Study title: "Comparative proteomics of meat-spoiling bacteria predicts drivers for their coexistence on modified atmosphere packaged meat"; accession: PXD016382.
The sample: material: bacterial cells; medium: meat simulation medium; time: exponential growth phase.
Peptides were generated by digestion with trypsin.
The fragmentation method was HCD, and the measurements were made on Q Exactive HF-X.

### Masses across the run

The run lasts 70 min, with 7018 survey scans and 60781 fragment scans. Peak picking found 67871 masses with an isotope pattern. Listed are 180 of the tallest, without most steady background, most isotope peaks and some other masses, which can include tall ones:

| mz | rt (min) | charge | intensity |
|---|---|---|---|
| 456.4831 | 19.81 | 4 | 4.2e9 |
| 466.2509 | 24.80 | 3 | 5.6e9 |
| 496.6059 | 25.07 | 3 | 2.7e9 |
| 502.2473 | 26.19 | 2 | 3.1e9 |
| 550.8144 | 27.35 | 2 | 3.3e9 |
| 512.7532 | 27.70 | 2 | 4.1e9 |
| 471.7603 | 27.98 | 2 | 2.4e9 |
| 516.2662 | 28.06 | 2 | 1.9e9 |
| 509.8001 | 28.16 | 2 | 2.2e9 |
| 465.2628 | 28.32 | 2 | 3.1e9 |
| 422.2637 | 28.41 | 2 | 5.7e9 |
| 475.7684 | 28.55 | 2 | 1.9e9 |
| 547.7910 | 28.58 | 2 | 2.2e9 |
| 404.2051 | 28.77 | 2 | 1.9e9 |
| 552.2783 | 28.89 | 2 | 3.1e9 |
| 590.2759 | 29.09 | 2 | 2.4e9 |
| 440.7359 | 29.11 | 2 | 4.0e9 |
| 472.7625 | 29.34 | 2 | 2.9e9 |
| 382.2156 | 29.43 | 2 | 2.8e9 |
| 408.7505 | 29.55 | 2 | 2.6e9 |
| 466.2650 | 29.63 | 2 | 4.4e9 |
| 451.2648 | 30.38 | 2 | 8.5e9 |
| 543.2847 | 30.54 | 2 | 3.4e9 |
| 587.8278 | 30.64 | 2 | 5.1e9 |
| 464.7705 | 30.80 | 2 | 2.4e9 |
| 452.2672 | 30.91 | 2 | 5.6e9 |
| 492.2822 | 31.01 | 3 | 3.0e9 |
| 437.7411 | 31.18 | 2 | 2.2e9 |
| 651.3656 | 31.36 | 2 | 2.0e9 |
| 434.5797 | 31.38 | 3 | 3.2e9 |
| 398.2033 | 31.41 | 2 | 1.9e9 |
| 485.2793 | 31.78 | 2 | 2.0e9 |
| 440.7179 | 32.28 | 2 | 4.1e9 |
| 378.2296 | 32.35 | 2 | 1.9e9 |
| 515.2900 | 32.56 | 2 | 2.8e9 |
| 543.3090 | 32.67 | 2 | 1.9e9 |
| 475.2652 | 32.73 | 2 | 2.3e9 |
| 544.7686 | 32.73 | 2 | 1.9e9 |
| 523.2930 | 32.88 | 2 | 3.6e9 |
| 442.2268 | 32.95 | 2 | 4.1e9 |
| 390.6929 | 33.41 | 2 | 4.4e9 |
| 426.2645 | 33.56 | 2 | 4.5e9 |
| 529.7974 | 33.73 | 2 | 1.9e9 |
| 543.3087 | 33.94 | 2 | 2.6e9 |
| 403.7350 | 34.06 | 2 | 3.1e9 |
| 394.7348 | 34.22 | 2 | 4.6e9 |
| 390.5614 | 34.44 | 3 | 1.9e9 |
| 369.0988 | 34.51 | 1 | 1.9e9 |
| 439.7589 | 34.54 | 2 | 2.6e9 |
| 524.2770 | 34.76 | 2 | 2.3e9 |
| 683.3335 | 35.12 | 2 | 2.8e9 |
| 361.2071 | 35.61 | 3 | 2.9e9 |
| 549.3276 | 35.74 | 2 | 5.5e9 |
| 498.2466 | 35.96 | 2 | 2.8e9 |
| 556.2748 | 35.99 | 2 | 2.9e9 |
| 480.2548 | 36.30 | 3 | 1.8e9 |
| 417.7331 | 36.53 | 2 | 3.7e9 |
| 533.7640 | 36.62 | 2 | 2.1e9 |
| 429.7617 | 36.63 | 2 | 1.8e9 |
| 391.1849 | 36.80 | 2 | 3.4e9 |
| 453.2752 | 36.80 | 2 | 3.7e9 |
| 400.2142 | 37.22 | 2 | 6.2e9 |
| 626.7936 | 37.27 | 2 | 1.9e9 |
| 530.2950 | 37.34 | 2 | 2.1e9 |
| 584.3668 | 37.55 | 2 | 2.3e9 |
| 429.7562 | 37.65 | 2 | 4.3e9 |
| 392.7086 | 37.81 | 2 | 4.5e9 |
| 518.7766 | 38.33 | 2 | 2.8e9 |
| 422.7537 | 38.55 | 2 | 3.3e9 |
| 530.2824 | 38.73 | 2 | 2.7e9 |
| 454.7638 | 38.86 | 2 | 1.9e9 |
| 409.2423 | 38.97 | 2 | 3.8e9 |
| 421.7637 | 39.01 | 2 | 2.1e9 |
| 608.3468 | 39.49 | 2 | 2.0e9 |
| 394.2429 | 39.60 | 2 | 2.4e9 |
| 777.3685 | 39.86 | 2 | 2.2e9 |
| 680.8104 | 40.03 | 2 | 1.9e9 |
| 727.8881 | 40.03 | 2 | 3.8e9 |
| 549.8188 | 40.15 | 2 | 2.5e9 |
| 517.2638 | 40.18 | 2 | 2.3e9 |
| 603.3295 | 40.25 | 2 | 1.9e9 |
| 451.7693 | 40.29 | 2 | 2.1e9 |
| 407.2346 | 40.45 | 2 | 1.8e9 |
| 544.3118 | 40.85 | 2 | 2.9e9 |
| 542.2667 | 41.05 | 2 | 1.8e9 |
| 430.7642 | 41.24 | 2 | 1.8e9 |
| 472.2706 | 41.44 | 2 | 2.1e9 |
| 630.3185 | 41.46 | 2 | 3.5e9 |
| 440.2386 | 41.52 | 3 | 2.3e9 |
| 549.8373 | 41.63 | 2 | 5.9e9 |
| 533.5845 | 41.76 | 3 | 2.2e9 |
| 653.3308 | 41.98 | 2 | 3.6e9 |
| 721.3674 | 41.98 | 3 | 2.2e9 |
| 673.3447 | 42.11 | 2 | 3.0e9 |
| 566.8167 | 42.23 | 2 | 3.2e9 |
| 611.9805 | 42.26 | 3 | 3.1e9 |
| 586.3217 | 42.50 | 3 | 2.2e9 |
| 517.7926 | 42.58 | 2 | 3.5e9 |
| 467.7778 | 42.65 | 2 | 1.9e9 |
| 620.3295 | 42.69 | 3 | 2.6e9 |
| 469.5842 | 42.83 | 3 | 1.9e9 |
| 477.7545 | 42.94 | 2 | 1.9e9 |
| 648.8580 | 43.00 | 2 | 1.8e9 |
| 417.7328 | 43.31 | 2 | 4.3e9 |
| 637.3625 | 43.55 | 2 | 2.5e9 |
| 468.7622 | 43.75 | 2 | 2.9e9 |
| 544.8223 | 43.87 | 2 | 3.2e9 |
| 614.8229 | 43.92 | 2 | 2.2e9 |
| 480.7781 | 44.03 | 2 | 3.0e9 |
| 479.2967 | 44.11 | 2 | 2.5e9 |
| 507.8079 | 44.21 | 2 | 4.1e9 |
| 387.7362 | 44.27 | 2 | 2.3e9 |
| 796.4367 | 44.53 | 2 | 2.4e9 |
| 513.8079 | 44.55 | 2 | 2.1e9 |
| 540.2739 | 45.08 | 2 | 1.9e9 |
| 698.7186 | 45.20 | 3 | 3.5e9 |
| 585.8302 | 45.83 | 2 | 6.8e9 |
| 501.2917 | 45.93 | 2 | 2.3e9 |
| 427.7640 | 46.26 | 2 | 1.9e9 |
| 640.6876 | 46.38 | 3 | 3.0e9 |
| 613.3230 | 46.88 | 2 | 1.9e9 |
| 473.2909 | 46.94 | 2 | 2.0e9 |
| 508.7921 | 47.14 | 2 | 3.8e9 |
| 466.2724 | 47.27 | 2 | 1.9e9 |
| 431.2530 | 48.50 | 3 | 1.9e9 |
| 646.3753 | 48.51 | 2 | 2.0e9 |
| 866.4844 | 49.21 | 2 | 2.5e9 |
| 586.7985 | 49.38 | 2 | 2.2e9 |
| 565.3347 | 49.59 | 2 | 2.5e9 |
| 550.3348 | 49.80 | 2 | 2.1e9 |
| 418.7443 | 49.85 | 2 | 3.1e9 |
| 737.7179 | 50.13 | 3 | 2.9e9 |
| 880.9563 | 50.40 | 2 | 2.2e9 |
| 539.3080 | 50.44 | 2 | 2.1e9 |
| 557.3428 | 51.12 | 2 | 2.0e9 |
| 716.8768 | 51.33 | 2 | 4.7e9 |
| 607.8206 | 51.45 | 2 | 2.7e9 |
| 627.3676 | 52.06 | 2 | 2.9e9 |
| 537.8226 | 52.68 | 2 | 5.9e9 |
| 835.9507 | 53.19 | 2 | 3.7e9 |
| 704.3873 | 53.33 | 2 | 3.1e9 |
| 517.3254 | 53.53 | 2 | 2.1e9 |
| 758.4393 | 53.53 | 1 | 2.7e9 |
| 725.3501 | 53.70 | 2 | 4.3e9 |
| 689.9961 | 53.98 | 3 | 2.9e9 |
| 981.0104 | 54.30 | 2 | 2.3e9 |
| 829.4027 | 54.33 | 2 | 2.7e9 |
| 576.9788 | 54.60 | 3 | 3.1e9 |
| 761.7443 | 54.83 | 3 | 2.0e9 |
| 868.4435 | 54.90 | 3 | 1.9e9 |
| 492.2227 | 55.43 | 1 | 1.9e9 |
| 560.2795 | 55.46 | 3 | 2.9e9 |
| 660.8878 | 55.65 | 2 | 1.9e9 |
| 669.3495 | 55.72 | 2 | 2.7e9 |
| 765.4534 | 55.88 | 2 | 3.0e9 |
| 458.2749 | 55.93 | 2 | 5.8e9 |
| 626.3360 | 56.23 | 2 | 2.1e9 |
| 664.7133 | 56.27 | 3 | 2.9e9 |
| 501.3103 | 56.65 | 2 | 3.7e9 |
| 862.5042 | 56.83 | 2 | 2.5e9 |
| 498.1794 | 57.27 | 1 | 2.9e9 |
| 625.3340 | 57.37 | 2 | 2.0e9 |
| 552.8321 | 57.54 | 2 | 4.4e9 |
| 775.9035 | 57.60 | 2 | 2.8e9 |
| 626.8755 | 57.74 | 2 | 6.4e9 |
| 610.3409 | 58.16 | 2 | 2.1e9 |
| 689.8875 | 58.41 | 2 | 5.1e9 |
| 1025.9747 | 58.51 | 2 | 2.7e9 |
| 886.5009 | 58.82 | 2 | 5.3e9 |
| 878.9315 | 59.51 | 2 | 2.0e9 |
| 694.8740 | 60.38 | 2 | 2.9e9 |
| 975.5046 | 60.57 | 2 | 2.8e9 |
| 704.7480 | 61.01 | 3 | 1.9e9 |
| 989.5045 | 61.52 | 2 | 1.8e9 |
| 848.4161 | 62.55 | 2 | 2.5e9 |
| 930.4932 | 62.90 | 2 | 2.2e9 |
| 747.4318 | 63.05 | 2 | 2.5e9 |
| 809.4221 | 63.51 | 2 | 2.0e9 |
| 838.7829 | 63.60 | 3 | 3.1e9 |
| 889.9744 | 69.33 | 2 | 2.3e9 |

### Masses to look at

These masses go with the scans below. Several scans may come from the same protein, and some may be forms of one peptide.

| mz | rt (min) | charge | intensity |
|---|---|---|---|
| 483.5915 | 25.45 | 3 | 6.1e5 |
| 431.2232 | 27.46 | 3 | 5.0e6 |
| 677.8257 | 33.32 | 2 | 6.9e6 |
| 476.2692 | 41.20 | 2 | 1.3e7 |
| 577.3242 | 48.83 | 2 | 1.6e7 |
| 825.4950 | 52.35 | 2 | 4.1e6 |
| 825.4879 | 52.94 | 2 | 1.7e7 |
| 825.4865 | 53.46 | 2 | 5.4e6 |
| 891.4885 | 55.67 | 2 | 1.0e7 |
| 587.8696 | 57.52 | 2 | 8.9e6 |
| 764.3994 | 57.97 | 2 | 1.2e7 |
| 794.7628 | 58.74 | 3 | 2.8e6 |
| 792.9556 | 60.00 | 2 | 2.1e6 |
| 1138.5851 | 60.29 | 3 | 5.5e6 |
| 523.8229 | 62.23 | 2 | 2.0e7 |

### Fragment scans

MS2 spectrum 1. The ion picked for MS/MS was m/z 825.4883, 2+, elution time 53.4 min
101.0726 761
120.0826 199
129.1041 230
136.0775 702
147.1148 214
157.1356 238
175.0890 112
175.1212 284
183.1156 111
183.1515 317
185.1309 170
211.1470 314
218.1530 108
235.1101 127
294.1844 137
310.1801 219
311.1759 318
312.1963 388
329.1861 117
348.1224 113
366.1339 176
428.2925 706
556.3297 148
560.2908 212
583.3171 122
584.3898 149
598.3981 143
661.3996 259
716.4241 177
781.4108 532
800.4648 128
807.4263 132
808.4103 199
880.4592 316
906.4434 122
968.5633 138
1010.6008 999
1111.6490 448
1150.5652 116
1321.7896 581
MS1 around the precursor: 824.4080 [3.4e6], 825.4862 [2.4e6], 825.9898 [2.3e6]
Possible sequences:
1) LSQPITPISN(deam)GIPLAK (0.98)
Protein: Glycosyltransferase (KII88_01750, A0AB35FXA1)
Fragment matches: 101.0726 = imm. Q | 129.1041 = y1-H2O | 147.1148 = y1 | 157.1356 = internal LA-CO | 183.1156 = b2-H2O | 183.1515 = internal PI-CO | 185.1309 = internal LA | 211.1470 = internal PI | 218.1530 = y2 | 294.1844 = internal PIT-H2O | 311.1759 = b3-H2O | 312.1963 = internal PIT | 329.1861 = b3 | 428.2925 = y4 | 556.3297 = y11 2+ | 583.3171 = internal PISN(deam)GI | 598.3981 = y6 | 661.3996 = y13 2+ | 716.4241 = y14-H2O 2+ | 800.4648 = y8 | 1010.6008 = y10 | 1111.6490 = y11 | 1321.7896 = y13

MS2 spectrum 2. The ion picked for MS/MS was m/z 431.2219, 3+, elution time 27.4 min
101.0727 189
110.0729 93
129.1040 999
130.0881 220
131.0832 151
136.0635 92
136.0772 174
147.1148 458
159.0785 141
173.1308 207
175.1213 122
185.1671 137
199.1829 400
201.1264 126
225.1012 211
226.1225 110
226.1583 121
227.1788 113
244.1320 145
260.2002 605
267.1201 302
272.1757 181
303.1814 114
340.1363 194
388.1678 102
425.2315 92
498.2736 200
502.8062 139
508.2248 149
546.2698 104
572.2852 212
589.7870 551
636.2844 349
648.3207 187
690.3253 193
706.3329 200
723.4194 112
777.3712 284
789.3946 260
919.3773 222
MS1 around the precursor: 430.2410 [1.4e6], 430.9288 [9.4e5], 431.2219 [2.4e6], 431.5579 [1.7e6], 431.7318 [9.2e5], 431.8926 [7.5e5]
Possible sequences:
1) ISADKATDDDIK (0.99)
Protein: GntR family transcriptional regulator (KII88_00220, A0AB35FVU1)
Fragment matches: 129.1040 = y1-H2O | 130.0881 = y1-NH3 | 147.1148 = y1 | 173.1308 = a2 | 201.1264 = b2 | 260.2002 = y2 | 508.2248 = b10-NH3 2+ | 546.2698 = y10 2+ | 589.7870 = y11 2+ | 706.3329 = y6 | 777.3712 = y7

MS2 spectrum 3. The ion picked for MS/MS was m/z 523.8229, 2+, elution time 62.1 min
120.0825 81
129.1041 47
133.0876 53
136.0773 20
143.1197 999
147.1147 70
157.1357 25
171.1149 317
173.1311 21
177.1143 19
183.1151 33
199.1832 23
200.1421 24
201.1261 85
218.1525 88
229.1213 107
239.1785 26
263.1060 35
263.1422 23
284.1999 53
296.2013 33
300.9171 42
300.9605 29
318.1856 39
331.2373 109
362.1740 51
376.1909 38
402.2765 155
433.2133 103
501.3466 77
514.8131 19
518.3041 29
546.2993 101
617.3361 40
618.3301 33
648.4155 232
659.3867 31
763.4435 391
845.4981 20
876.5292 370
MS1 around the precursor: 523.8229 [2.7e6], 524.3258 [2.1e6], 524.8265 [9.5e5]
Possible sequences:
1) GILDFVALAK (0.99)
Protein: Glycosyltransferase (KII88_01750, A0AB35FXA1)
Fragment matches: 120.0825 = imm. F | 129.1041 = y1-H2O | 143.1197 = a2 | 147.1147 = y1 | 171.1149 = b2 | 200.1421 = y2-H2O | 201.1261 = y2-NH3 | 218.1525 = y2 | 229.1213 = internal LD | 263.1060 = internal DF | 284.1999 = b3 | 318.1856 = internal FVA | 331.2373 = y3 | 362.1740 = internal DFV | 376.1909 = internal LDF | 402.2765 = y4 | 433.2133 = internal DFVA | 501.3466 = y5 | 514.8131 = p-H2O 2+ | 518.3041 = a5 | 546.2993 = b5 | 648.4155 = y6 | 763.4435 = y7 | 876.5292 = y8

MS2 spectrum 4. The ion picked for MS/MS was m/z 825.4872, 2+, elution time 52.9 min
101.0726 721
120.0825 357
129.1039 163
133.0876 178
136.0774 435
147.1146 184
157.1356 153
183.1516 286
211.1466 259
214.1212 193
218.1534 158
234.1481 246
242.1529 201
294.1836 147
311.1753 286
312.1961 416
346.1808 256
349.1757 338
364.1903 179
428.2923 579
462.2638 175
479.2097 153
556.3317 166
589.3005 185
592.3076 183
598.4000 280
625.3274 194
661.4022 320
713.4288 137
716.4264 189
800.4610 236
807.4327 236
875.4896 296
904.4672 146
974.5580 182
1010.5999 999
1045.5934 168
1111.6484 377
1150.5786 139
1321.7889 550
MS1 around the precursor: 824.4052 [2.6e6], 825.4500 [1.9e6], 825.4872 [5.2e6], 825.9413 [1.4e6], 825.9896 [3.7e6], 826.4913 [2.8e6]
Same precursor as scan 1. Shared peaks include scan 1's y4, y6, y8, y10, y11, y11 2+, y13 and y13 2+.
Possible sequences:
1) LSQPITPISN(deam)GIPLAK (0.99)
Protein: Glycosyltransferase (KII88_01750, A0AB35FXA1)
Fragment matches: 101.0726 = imm. Q | 129.1039 = y1-H2O | 147.1146 = y1 | 183.1516 = internal PI-CO | 211.1466 = internal PI | 218.1534 = y2 | 294.1836 = internal PIT-H2O | 311.1753 = b3-H2O | 312.1961 = internal PIT | 428.2923 = y4 | 556.3317 = y11 2+ | 598.4000 = y6 | 661.4022 = y13 2+ | 713.4288 = y7 | 716.4264 = y14-H2O 2+ | 800.4610 = y8 | 1010.5999 = y10 | 1111.6484 = y11 | 1321.7889 = y13

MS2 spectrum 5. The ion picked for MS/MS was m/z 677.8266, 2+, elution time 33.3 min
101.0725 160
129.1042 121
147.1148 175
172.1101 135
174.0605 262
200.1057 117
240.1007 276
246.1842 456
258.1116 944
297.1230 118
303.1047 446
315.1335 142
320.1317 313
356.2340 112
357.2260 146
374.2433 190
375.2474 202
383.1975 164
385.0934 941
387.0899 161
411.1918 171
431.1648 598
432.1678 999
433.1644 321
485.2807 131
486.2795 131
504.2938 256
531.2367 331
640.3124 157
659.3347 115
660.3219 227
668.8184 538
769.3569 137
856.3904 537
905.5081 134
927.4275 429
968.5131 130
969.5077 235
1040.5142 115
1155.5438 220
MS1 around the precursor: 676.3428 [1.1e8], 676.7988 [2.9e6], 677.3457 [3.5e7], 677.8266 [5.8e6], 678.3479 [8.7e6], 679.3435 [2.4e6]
Possible sequences:
1) QADLASEYNTSR (0.99)
Protein: GntR family transcriptional regulator (KII88_00220, A0AB35FVU1)
Fragment matches: 101.0725 = a1 | 172.1101 = a2 | 200.1057 = b2 | 297.1230 = b3-H2O | 315.1335 = b3 | 411.1918 = b4-NH3 | 640.3124 = y5 | 668.8184 = p-H2O 2+ | 769.3569 = y6 | 856.3904 = y7 | 927.4275 = y8 | 1040.5142 = y9 | 1155.5438 = y10

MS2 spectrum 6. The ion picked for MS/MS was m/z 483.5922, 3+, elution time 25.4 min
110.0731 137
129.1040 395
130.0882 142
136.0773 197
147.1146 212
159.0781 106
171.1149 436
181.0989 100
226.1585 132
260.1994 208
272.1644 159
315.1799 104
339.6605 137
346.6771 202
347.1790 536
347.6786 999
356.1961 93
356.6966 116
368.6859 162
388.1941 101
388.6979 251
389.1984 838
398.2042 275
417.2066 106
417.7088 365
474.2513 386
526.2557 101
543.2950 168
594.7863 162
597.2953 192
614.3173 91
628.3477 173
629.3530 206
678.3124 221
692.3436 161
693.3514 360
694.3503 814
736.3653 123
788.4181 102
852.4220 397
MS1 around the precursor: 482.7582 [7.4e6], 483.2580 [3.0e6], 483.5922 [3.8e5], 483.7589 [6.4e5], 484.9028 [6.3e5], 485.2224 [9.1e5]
Possible sequences:
1) RISADKATDDDIK isolated at M+1 (0.60)
Protein: GntR family transcriptional regulator (KII88_00220, A0AB35FVU1), if the peptide is right
Fragment matches: 129.1040 = y1-H2O | 130.0882 = y1-NH3 | 147.1146 = y1 | 260.1994 = y2 | 526.2557 = b5-NH3 | 543.2950 = b5 | 594.7863 = b11 2+

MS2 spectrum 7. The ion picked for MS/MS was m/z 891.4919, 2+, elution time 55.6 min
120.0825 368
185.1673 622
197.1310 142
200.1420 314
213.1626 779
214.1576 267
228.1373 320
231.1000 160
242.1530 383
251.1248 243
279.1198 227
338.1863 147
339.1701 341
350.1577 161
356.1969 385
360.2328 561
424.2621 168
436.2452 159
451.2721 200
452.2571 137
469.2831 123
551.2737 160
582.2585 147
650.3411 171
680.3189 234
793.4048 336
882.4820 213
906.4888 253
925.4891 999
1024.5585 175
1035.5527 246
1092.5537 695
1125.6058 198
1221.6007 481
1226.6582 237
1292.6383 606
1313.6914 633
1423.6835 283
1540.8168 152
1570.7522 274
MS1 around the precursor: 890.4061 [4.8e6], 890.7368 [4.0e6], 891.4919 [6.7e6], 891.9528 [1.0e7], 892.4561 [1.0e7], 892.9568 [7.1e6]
Possible sequences:
1) QLNISTTVPVYDIYR (0.90)
Protein: GntR family transcriptional regulator (KII88_00220, A0AB35FVU1)
Fragment matches: 214.1576 = a2 | 242.1530 = b2 | 338.1863 = y2 | 339.1701 = b3-NH3 | 356.1969 = b3 | 451.2721 = y3 | 452.2571 = b4-NH3 | 469.2831 = b4 | 882.4820 = p-H2O 2+ | 925.4891 = y7 | 1024.5585 = y8 | 1125.6058 = y9 | 1226.6582 = y10 | 1313.6914 = y11 | 1540.8168 = y13
Another precursor seems to contribute: VIFMAEGEILEDSTTK [z=2] - 213.1626 = b2 | 360.2328 = b3 | 436.2452 = y4 | 551.2737 = y5 | 680.3189 = y6 | 793.4048 = y7 | 906.4888 = y8 | 1092.5537 = y10 | 1221.6007 = y11 | 1292.6383 = y12 | 1423.6835 = y13 | 1570.7522 = y14

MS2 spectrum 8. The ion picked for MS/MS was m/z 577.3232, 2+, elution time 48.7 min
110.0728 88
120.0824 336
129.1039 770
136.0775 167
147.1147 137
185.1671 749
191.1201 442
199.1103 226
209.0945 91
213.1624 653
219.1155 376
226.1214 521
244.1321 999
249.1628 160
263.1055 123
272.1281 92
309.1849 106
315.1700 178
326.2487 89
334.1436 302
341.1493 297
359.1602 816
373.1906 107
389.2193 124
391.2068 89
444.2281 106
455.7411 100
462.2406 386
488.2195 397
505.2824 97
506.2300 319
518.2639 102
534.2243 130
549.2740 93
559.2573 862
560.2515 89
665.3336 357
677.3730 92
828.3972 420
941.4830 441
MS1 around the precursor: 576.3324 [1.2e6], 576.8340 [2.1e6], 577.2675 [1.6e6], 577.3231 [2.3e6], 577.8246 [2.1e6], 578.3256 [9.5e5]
Possible sequences:
1) VLLYFENQK (0.99)
Protein: Glycosyltransferase (KII88_01750, A0AB35FXA1)
Fragment matches: 120.0824 = imm. F | 129.1039 = y1-H2O | 136.0775 = imm. Y | 147.1147 = y1 | 185.1671 = a2 | 213.1624 = b2 | 326.2487 = b3 | 389.2193 = y3 | 462.2406 = y7-H2O 2+ | 518.2639 = y4 | 665.3336 = y5 | 828.3972 = y6 | 941.4830 = y7

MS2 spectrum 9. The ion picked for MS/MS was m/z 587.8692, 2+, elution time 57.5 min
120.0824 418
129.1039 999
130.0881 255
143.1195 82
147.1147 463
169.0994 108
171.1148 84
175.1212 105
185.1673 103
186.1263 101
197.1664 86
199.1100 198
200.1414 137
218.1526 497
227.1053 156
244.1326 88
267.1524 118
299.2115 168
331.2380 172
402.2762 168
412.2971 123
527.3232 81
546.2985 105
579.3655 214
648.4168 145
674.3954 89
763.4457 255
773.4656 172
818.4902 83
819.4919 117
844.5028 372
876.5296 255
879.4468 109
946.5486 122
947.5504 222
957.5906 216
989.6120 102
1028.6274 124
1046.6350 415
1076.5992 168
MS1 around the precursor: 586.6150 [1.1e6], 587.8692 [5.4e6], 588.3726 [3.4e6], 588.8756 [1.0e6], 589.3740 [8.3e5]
Relative to scan 3, this peptide measures about 128.09 Da heavier. The peaks in common include scan 3's y1, y2, y3, y4, y6, y7 and y8. Shifted by that mass: scan 3's b2 to 299.2115 (b3 here), b3 to 412.2971 (b4 here), b5 to 674.3954 (b6 here).
Possible sequences:
1) KGILDFVALAK (0.99)
Protein: Glycosyltransferase (KII88_01750, A0AB35FXA1)
Fragment matches: 120.0824 = imm. F | 129.1039 = y1-H2O | 130.0881 = y1-NH3 | 143.1195 = internal GI-CO | 147.1147 = y1 | 169.0994 = b2-NH3 | 171.1148 = internal GI | 186.1263 = b2 | 200.1414 = y2-H2O | 218.1526 = y2 | 299.2115 = b3 | 331.2380 = y3 | 402.2762 = y4 | 412.2971 = b4 | 527.3232 = b5 | 648.4168 = y6 | 674.3954 = b6 | 763.4457 = y7 | 773.4656 = b7 | 844.5028 = b8 | 876.5296 = y8 | 957.5906 = b9 | 989.6120 = y9 | 1028.6274 = b10 | 1046.6350 = y10

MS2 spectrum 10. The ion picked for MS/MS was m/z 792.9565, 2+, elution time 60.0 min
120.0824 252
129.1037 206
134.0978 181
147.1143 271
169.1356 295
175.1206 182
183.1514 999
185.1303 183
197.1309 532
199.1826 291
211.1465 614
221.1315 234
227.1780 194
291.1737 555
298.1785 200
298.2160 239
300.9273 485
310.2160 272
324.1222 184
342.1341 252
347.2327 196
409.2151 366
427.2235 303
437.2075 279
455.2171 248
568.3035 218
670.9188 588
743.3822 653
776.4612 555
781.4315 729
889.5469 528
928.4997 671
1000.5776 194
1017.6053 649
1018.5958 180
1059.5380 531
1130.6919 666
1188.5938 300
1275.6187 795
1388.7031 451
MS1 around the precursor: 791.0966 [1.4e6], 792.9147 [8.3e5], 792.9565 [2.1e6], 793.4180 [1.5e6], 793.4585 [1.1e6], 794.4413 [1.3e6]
Possible sequences:
1) EDPILQITQTVSLK (0.99)
Protein: GntR family transcriptional regulator (KII88_00220, A0AB35FVU1)
Fragment matches: 129.1037 = y1-H2O | 147.1143 = y1 | 324.1222 = b3-H2O | 342.1341 = b3 | 347.2327 = y3 | 427.2235 = a4 | 437.2075 = b4-H2O | 455.2171 = b4 | 568.3035 = b5 | 670.9188 = y12 2+ | 776.4612 = y7 | 889.5469 = y8 | 1000.5776 = y9-NH3 | 1017.6053 = y9 | 1130.6919 = y10
Another precursor seems to contribute: VPLSEMFGYATTLR [z=2] - 175.1206 = y1 | 197.1309 = b2 | 310.2160 = b3 | 781.4315 = y7 | 928.4997 = y8 | 1059.5380 = y9 | 1275.6187 = y11 | 1388.7031 = y12

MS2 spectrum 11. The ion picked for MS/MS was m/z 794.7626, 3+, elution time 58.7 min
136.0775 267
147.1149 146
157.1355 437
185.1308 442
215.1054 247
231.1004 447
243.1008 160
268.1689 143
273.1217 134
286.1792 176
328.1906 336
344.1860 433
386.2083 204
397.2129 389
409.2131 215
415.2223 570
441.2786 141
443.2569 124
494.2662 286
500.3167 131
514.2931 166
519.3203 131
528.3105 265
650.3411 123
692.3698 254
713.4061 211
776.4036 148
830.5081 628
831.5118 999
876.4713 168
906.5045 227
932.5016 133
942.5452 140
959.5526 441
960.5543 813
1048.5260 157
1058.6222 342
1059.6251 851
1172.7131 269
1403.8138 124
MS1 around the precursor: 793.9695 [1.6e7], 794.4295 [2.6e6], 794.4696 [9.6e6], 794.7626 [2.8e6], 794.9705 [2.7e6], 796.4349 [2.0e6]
Possible sequences:
1) HYLVSLYQTADALITPTPYSK isolated at M+1 (0.85)
Protein: Glycosyltransferase (KII88_01750, A0AB35FXA1)
Fragment matches: 136.0775 = imm. Y | 147.1149 = y1 | 397.2129 = y3 | 494.2662 = y4 | 692.3698 = y6 | 713.4061 = b6 | 876.4713 = b7 | 906.5045 = y8

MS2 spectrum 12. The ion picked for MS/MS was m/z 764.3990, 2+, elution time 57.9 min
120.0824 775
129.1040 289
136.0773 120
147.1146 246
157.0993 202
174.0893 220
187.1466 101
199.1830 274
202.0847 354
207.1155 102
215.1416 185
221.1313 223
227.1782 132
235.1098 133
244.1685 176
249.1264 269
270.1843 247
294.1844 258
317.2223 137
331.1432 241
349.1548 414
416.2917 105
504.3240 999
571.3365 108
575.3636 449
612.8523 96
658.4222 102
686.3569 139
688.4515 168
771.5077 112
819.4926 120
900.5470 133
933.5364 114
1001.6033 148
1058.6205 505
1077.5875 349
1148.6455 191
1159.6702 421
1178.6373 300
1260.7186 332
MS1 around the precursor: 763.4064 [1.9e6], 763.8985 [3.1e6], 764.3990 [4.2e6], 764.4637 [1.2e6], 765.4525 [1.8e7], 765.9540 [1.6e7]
Possible sequences:
1) NSFTGSNMIAPLFK isolated at M+1 (0.99)
Protein: Glycosyltransferase (KII88_01750, A0AB35FXA1)
Fragment matches: 120.0824 = imm. F | 129.1040 = y1-H2O | 147.1146 = y1 | 174.0893 = a2 | 202.0847 = b2 | 207.1155 = internal SF-CO | 221.1313 = internal FT-CO | 235.1098 = internal SF | 249.1264 = internal FT | 294.1844 = y2 | 331.1432 = b3-H2O | 349.1548 = b3 | 504.3240 = y4 | 575.3636 = y5 | 688.4515 = y6 | 819.4926 = y7 | 933.5364 = y8 | 1077.5875 = y10 | 1178.6373 = y11

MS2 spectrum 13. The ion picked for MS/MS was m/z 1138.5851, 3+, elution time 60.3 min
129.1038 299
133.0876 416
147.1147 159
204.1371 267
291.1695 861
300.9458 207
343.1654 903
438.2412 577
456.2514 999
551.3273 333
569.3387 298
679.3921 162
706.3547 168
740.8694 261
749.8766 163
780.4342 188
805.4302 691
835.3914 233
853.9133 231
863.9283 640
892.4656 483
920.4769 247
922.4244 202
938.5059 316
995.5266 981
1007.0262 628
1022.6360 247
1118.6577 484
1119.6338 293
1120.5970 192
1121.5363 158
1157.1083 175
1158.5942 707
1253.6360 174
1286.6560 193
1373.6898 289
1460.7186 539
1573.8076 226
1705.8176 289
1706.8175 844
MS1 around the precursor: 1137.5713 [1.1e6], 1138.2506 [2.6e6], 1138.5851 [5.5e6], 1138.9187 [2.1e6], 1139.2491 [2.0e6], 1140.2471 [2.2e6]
Possible sequences:
1) KQGSGTFVSPTYSSALDIISSQYGGTTQLFSGK isolated at M+1 (0.99)
Protein: GntR family transcriptional regulator (KII88_00220, A0AB35FVU1)
Fragment matches: 129.1038 = y1-H2O | 147.1147 = y1 | 204.1371 = y2 | 291.1695 = y3 | 438.2412 = y4 | 551.3273 = y5 | 679.3921 = y6 | 706.3547 = b7 | 740.8694 = b15-H2O 2+ | 749.8766 = b15 2+ | 780.4342 = y7 | 805.4302 = b8 | 863.9283 = b17 2+ | 892.4656 = b9 | 920.4769 = b18 2+ | 938.5059 = y9 | 995.5266 = y10 | 1158.5942 = y11 | 1253.6360 = b12 | 1286.6560 = y12 | 1373.6898 = y13 | 1460.7186 = y14 | 1573.8076 = y15

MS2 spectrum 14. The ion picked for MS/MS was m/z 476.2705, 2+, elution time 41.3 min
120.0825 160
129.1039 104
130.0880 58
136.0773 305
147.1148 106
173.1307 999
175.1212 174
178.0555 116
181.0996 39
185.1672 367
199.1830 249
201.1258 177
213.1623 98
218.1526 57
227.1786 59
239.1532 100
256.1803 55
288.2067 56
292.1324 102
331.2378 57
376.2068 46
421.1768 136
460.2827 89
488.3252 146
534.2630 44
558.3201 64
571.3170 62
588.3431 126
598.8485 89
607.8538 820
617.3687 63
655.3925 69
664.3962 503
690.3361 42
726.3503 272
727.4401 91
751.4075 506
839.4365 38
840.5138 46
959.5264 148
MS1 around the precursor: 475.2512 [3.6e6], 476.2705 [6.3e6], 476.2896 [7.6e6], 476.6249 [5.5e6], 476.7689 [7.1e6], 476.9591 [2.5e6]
Possible sequences:
1) SLYQEIAK (0.90)
Protein: GntR family transcriptional regulator (KII88_00220, A0AB35FVU1)
Fragment matches: 129.1039 = y1-H2O | 130.0880 = y1-NH3 | 136.0773 = imm. Y | 147.1148 = y1 | 173.1307 = a2 | 201.1258 = b2 | 218.1526 = y2 | 331.2378 = y3 | 376.2068 = y6 2+ | 421.1768 = internal YQE | 460.2827 = y4 | 534.2630 = internal LYQE | 571.3170 = y5-NH3 | 588.3431 = y5 | 751.4075 = y6

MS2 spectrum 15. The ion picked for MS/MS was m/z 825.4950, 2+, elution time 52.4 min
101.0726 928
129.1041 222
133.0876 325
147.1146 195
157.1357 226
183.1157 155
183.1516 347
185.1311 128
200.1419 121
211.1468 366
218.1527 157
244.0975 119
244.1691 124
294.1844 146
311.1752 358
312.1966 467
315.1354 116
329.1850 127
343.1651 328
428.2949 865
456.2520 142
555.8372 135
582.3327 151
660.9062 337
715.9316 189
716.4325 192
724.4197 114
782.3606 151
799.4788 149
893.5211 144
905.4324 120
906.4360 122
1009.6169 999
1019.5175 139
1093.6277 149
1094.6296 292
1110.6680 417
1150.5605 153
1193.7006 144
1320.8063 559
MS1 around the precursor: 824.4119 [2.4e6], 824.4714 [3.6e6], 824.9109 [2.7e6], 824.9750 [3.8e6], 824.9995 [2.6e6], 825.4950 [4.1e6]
Possible sequences:
1) LSQPITPISNGIPLAK isolated at M+1 (0.90)
Protein: Glycosyltransferase (KII88_01750, A0AB35FXA1)
Fragment matches: 101.0726 = imm. Q | 129.1041 = y1-H2O | 147.1146 = y1 | 157.1357 = internal LA-CO | 183.1157 = b2-H2O | 183.1516 = internal PI-CO | 185.1311 = internal LA | 200.1419 = y2-H2O | 211.1468 = internal PI | 218.1527 = y2 | 294.1844 = internal PIT-H2O | 311.1752 = b3-H2O | 312.1966 = internal PIT | 329.1850 = b3 | 428.2949 = y4 | 555.8372 = y11 2+ | 582.3327 = internal PISNGI | 660.9062 = y13 2+ | 715.9316 = y14-H2O 2+ | 716.4325 = y14-H2O 2+ iso1 | 799.4788 = y8 | 1009.6169 = y10 | 1110.6680 = y11 | 1320.8063 = y13

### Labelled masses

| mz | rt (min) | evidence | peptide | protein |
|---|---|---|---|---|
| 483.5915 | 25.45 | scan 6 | RISADKATDDDIK isolated at M+1 (uncertain) | GntR family transcriptional regulator (A0AB35FVU1), if the peptide is right |
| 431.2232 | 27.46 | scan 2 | ISADKATDDDIK | GntR family transcriptional regulator (A0AB35FVU1) |
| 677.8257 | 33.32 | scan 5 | QADLASEYNTSR | GntR family transcriptional regulator (A0AB35FVU1) |
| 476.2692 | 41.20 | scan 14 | SLYQEIAK | GntR family transcriptional regulator (A0AB35FVU1) |
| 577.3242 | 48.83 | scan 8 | VLLYFENQK | Glycosyltransferase (A0AB35FXA1) |
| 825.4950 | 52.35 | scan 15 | LSQPITPISNGIPLAK isolated at M+1 | Glycosyltransferase (A0AB35FXA1) |
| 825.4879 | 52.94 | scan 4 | LSQPITPISN(deam)GIPLAK | Glycosyltransferase (A0AB35FXA1) |
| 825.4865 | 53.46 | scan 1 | LSQPITPISN(deam)GIPLAK | Glycosyltransferase (A0AB35FXA1) |
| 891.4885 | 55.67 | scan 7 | QLNISTTVPVYDIYR | GntR family transcriptional regulator (A0AB35FVU1) |
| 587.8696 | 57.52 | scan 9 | KGILDFVALAK | Glycosyltransferase (A0AB35FXA1) |
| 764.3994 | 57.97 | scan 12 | NSFTGSNMIAPLFK isolated at M+1 | Glycosyltransferase (A0AB35FXA1) |
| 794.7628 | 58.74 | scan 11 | HYLVSLYQTADALITPTPYSK isolated at M+1 | Glycosyltransferase (A0AB35FXA1) |
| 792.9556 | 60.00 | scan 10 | EDPILQITQTVSLK | GntR family transcriptional regulator (A0AB35FVU1) |
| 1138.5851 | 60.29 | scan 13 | KQGSGTFVSPTYSSALDIISSQYGGTTQLFSGK isolated at M+1 | GntR family transcriptional regulator (A0AB35FVU1) |
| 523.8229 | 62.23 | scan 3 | GILDFVALAK | Glycosyltransferase (A0AB35FXA1) |

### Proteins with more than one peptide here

- Scans 1, 3, 4, 8, 9, 11, 12 and 15: 6 peptides of Glycosyltransferase (KII88_01750, A0AB35FXA1). These scans cover residues 3-11, 84-118, 126-141 and 175-185 of its 335 residues.
- Scans 2, 5, 7, 10, 13 and 14: 6 peptides of GntR family transcriptional regulator (KII88_00220, A0AB35FVU1). These scans cover residues 2-9, 29-40, 59-91, 113-127, 179-190 and 197-210 of its 238 residues. Scan 6 may belong here too.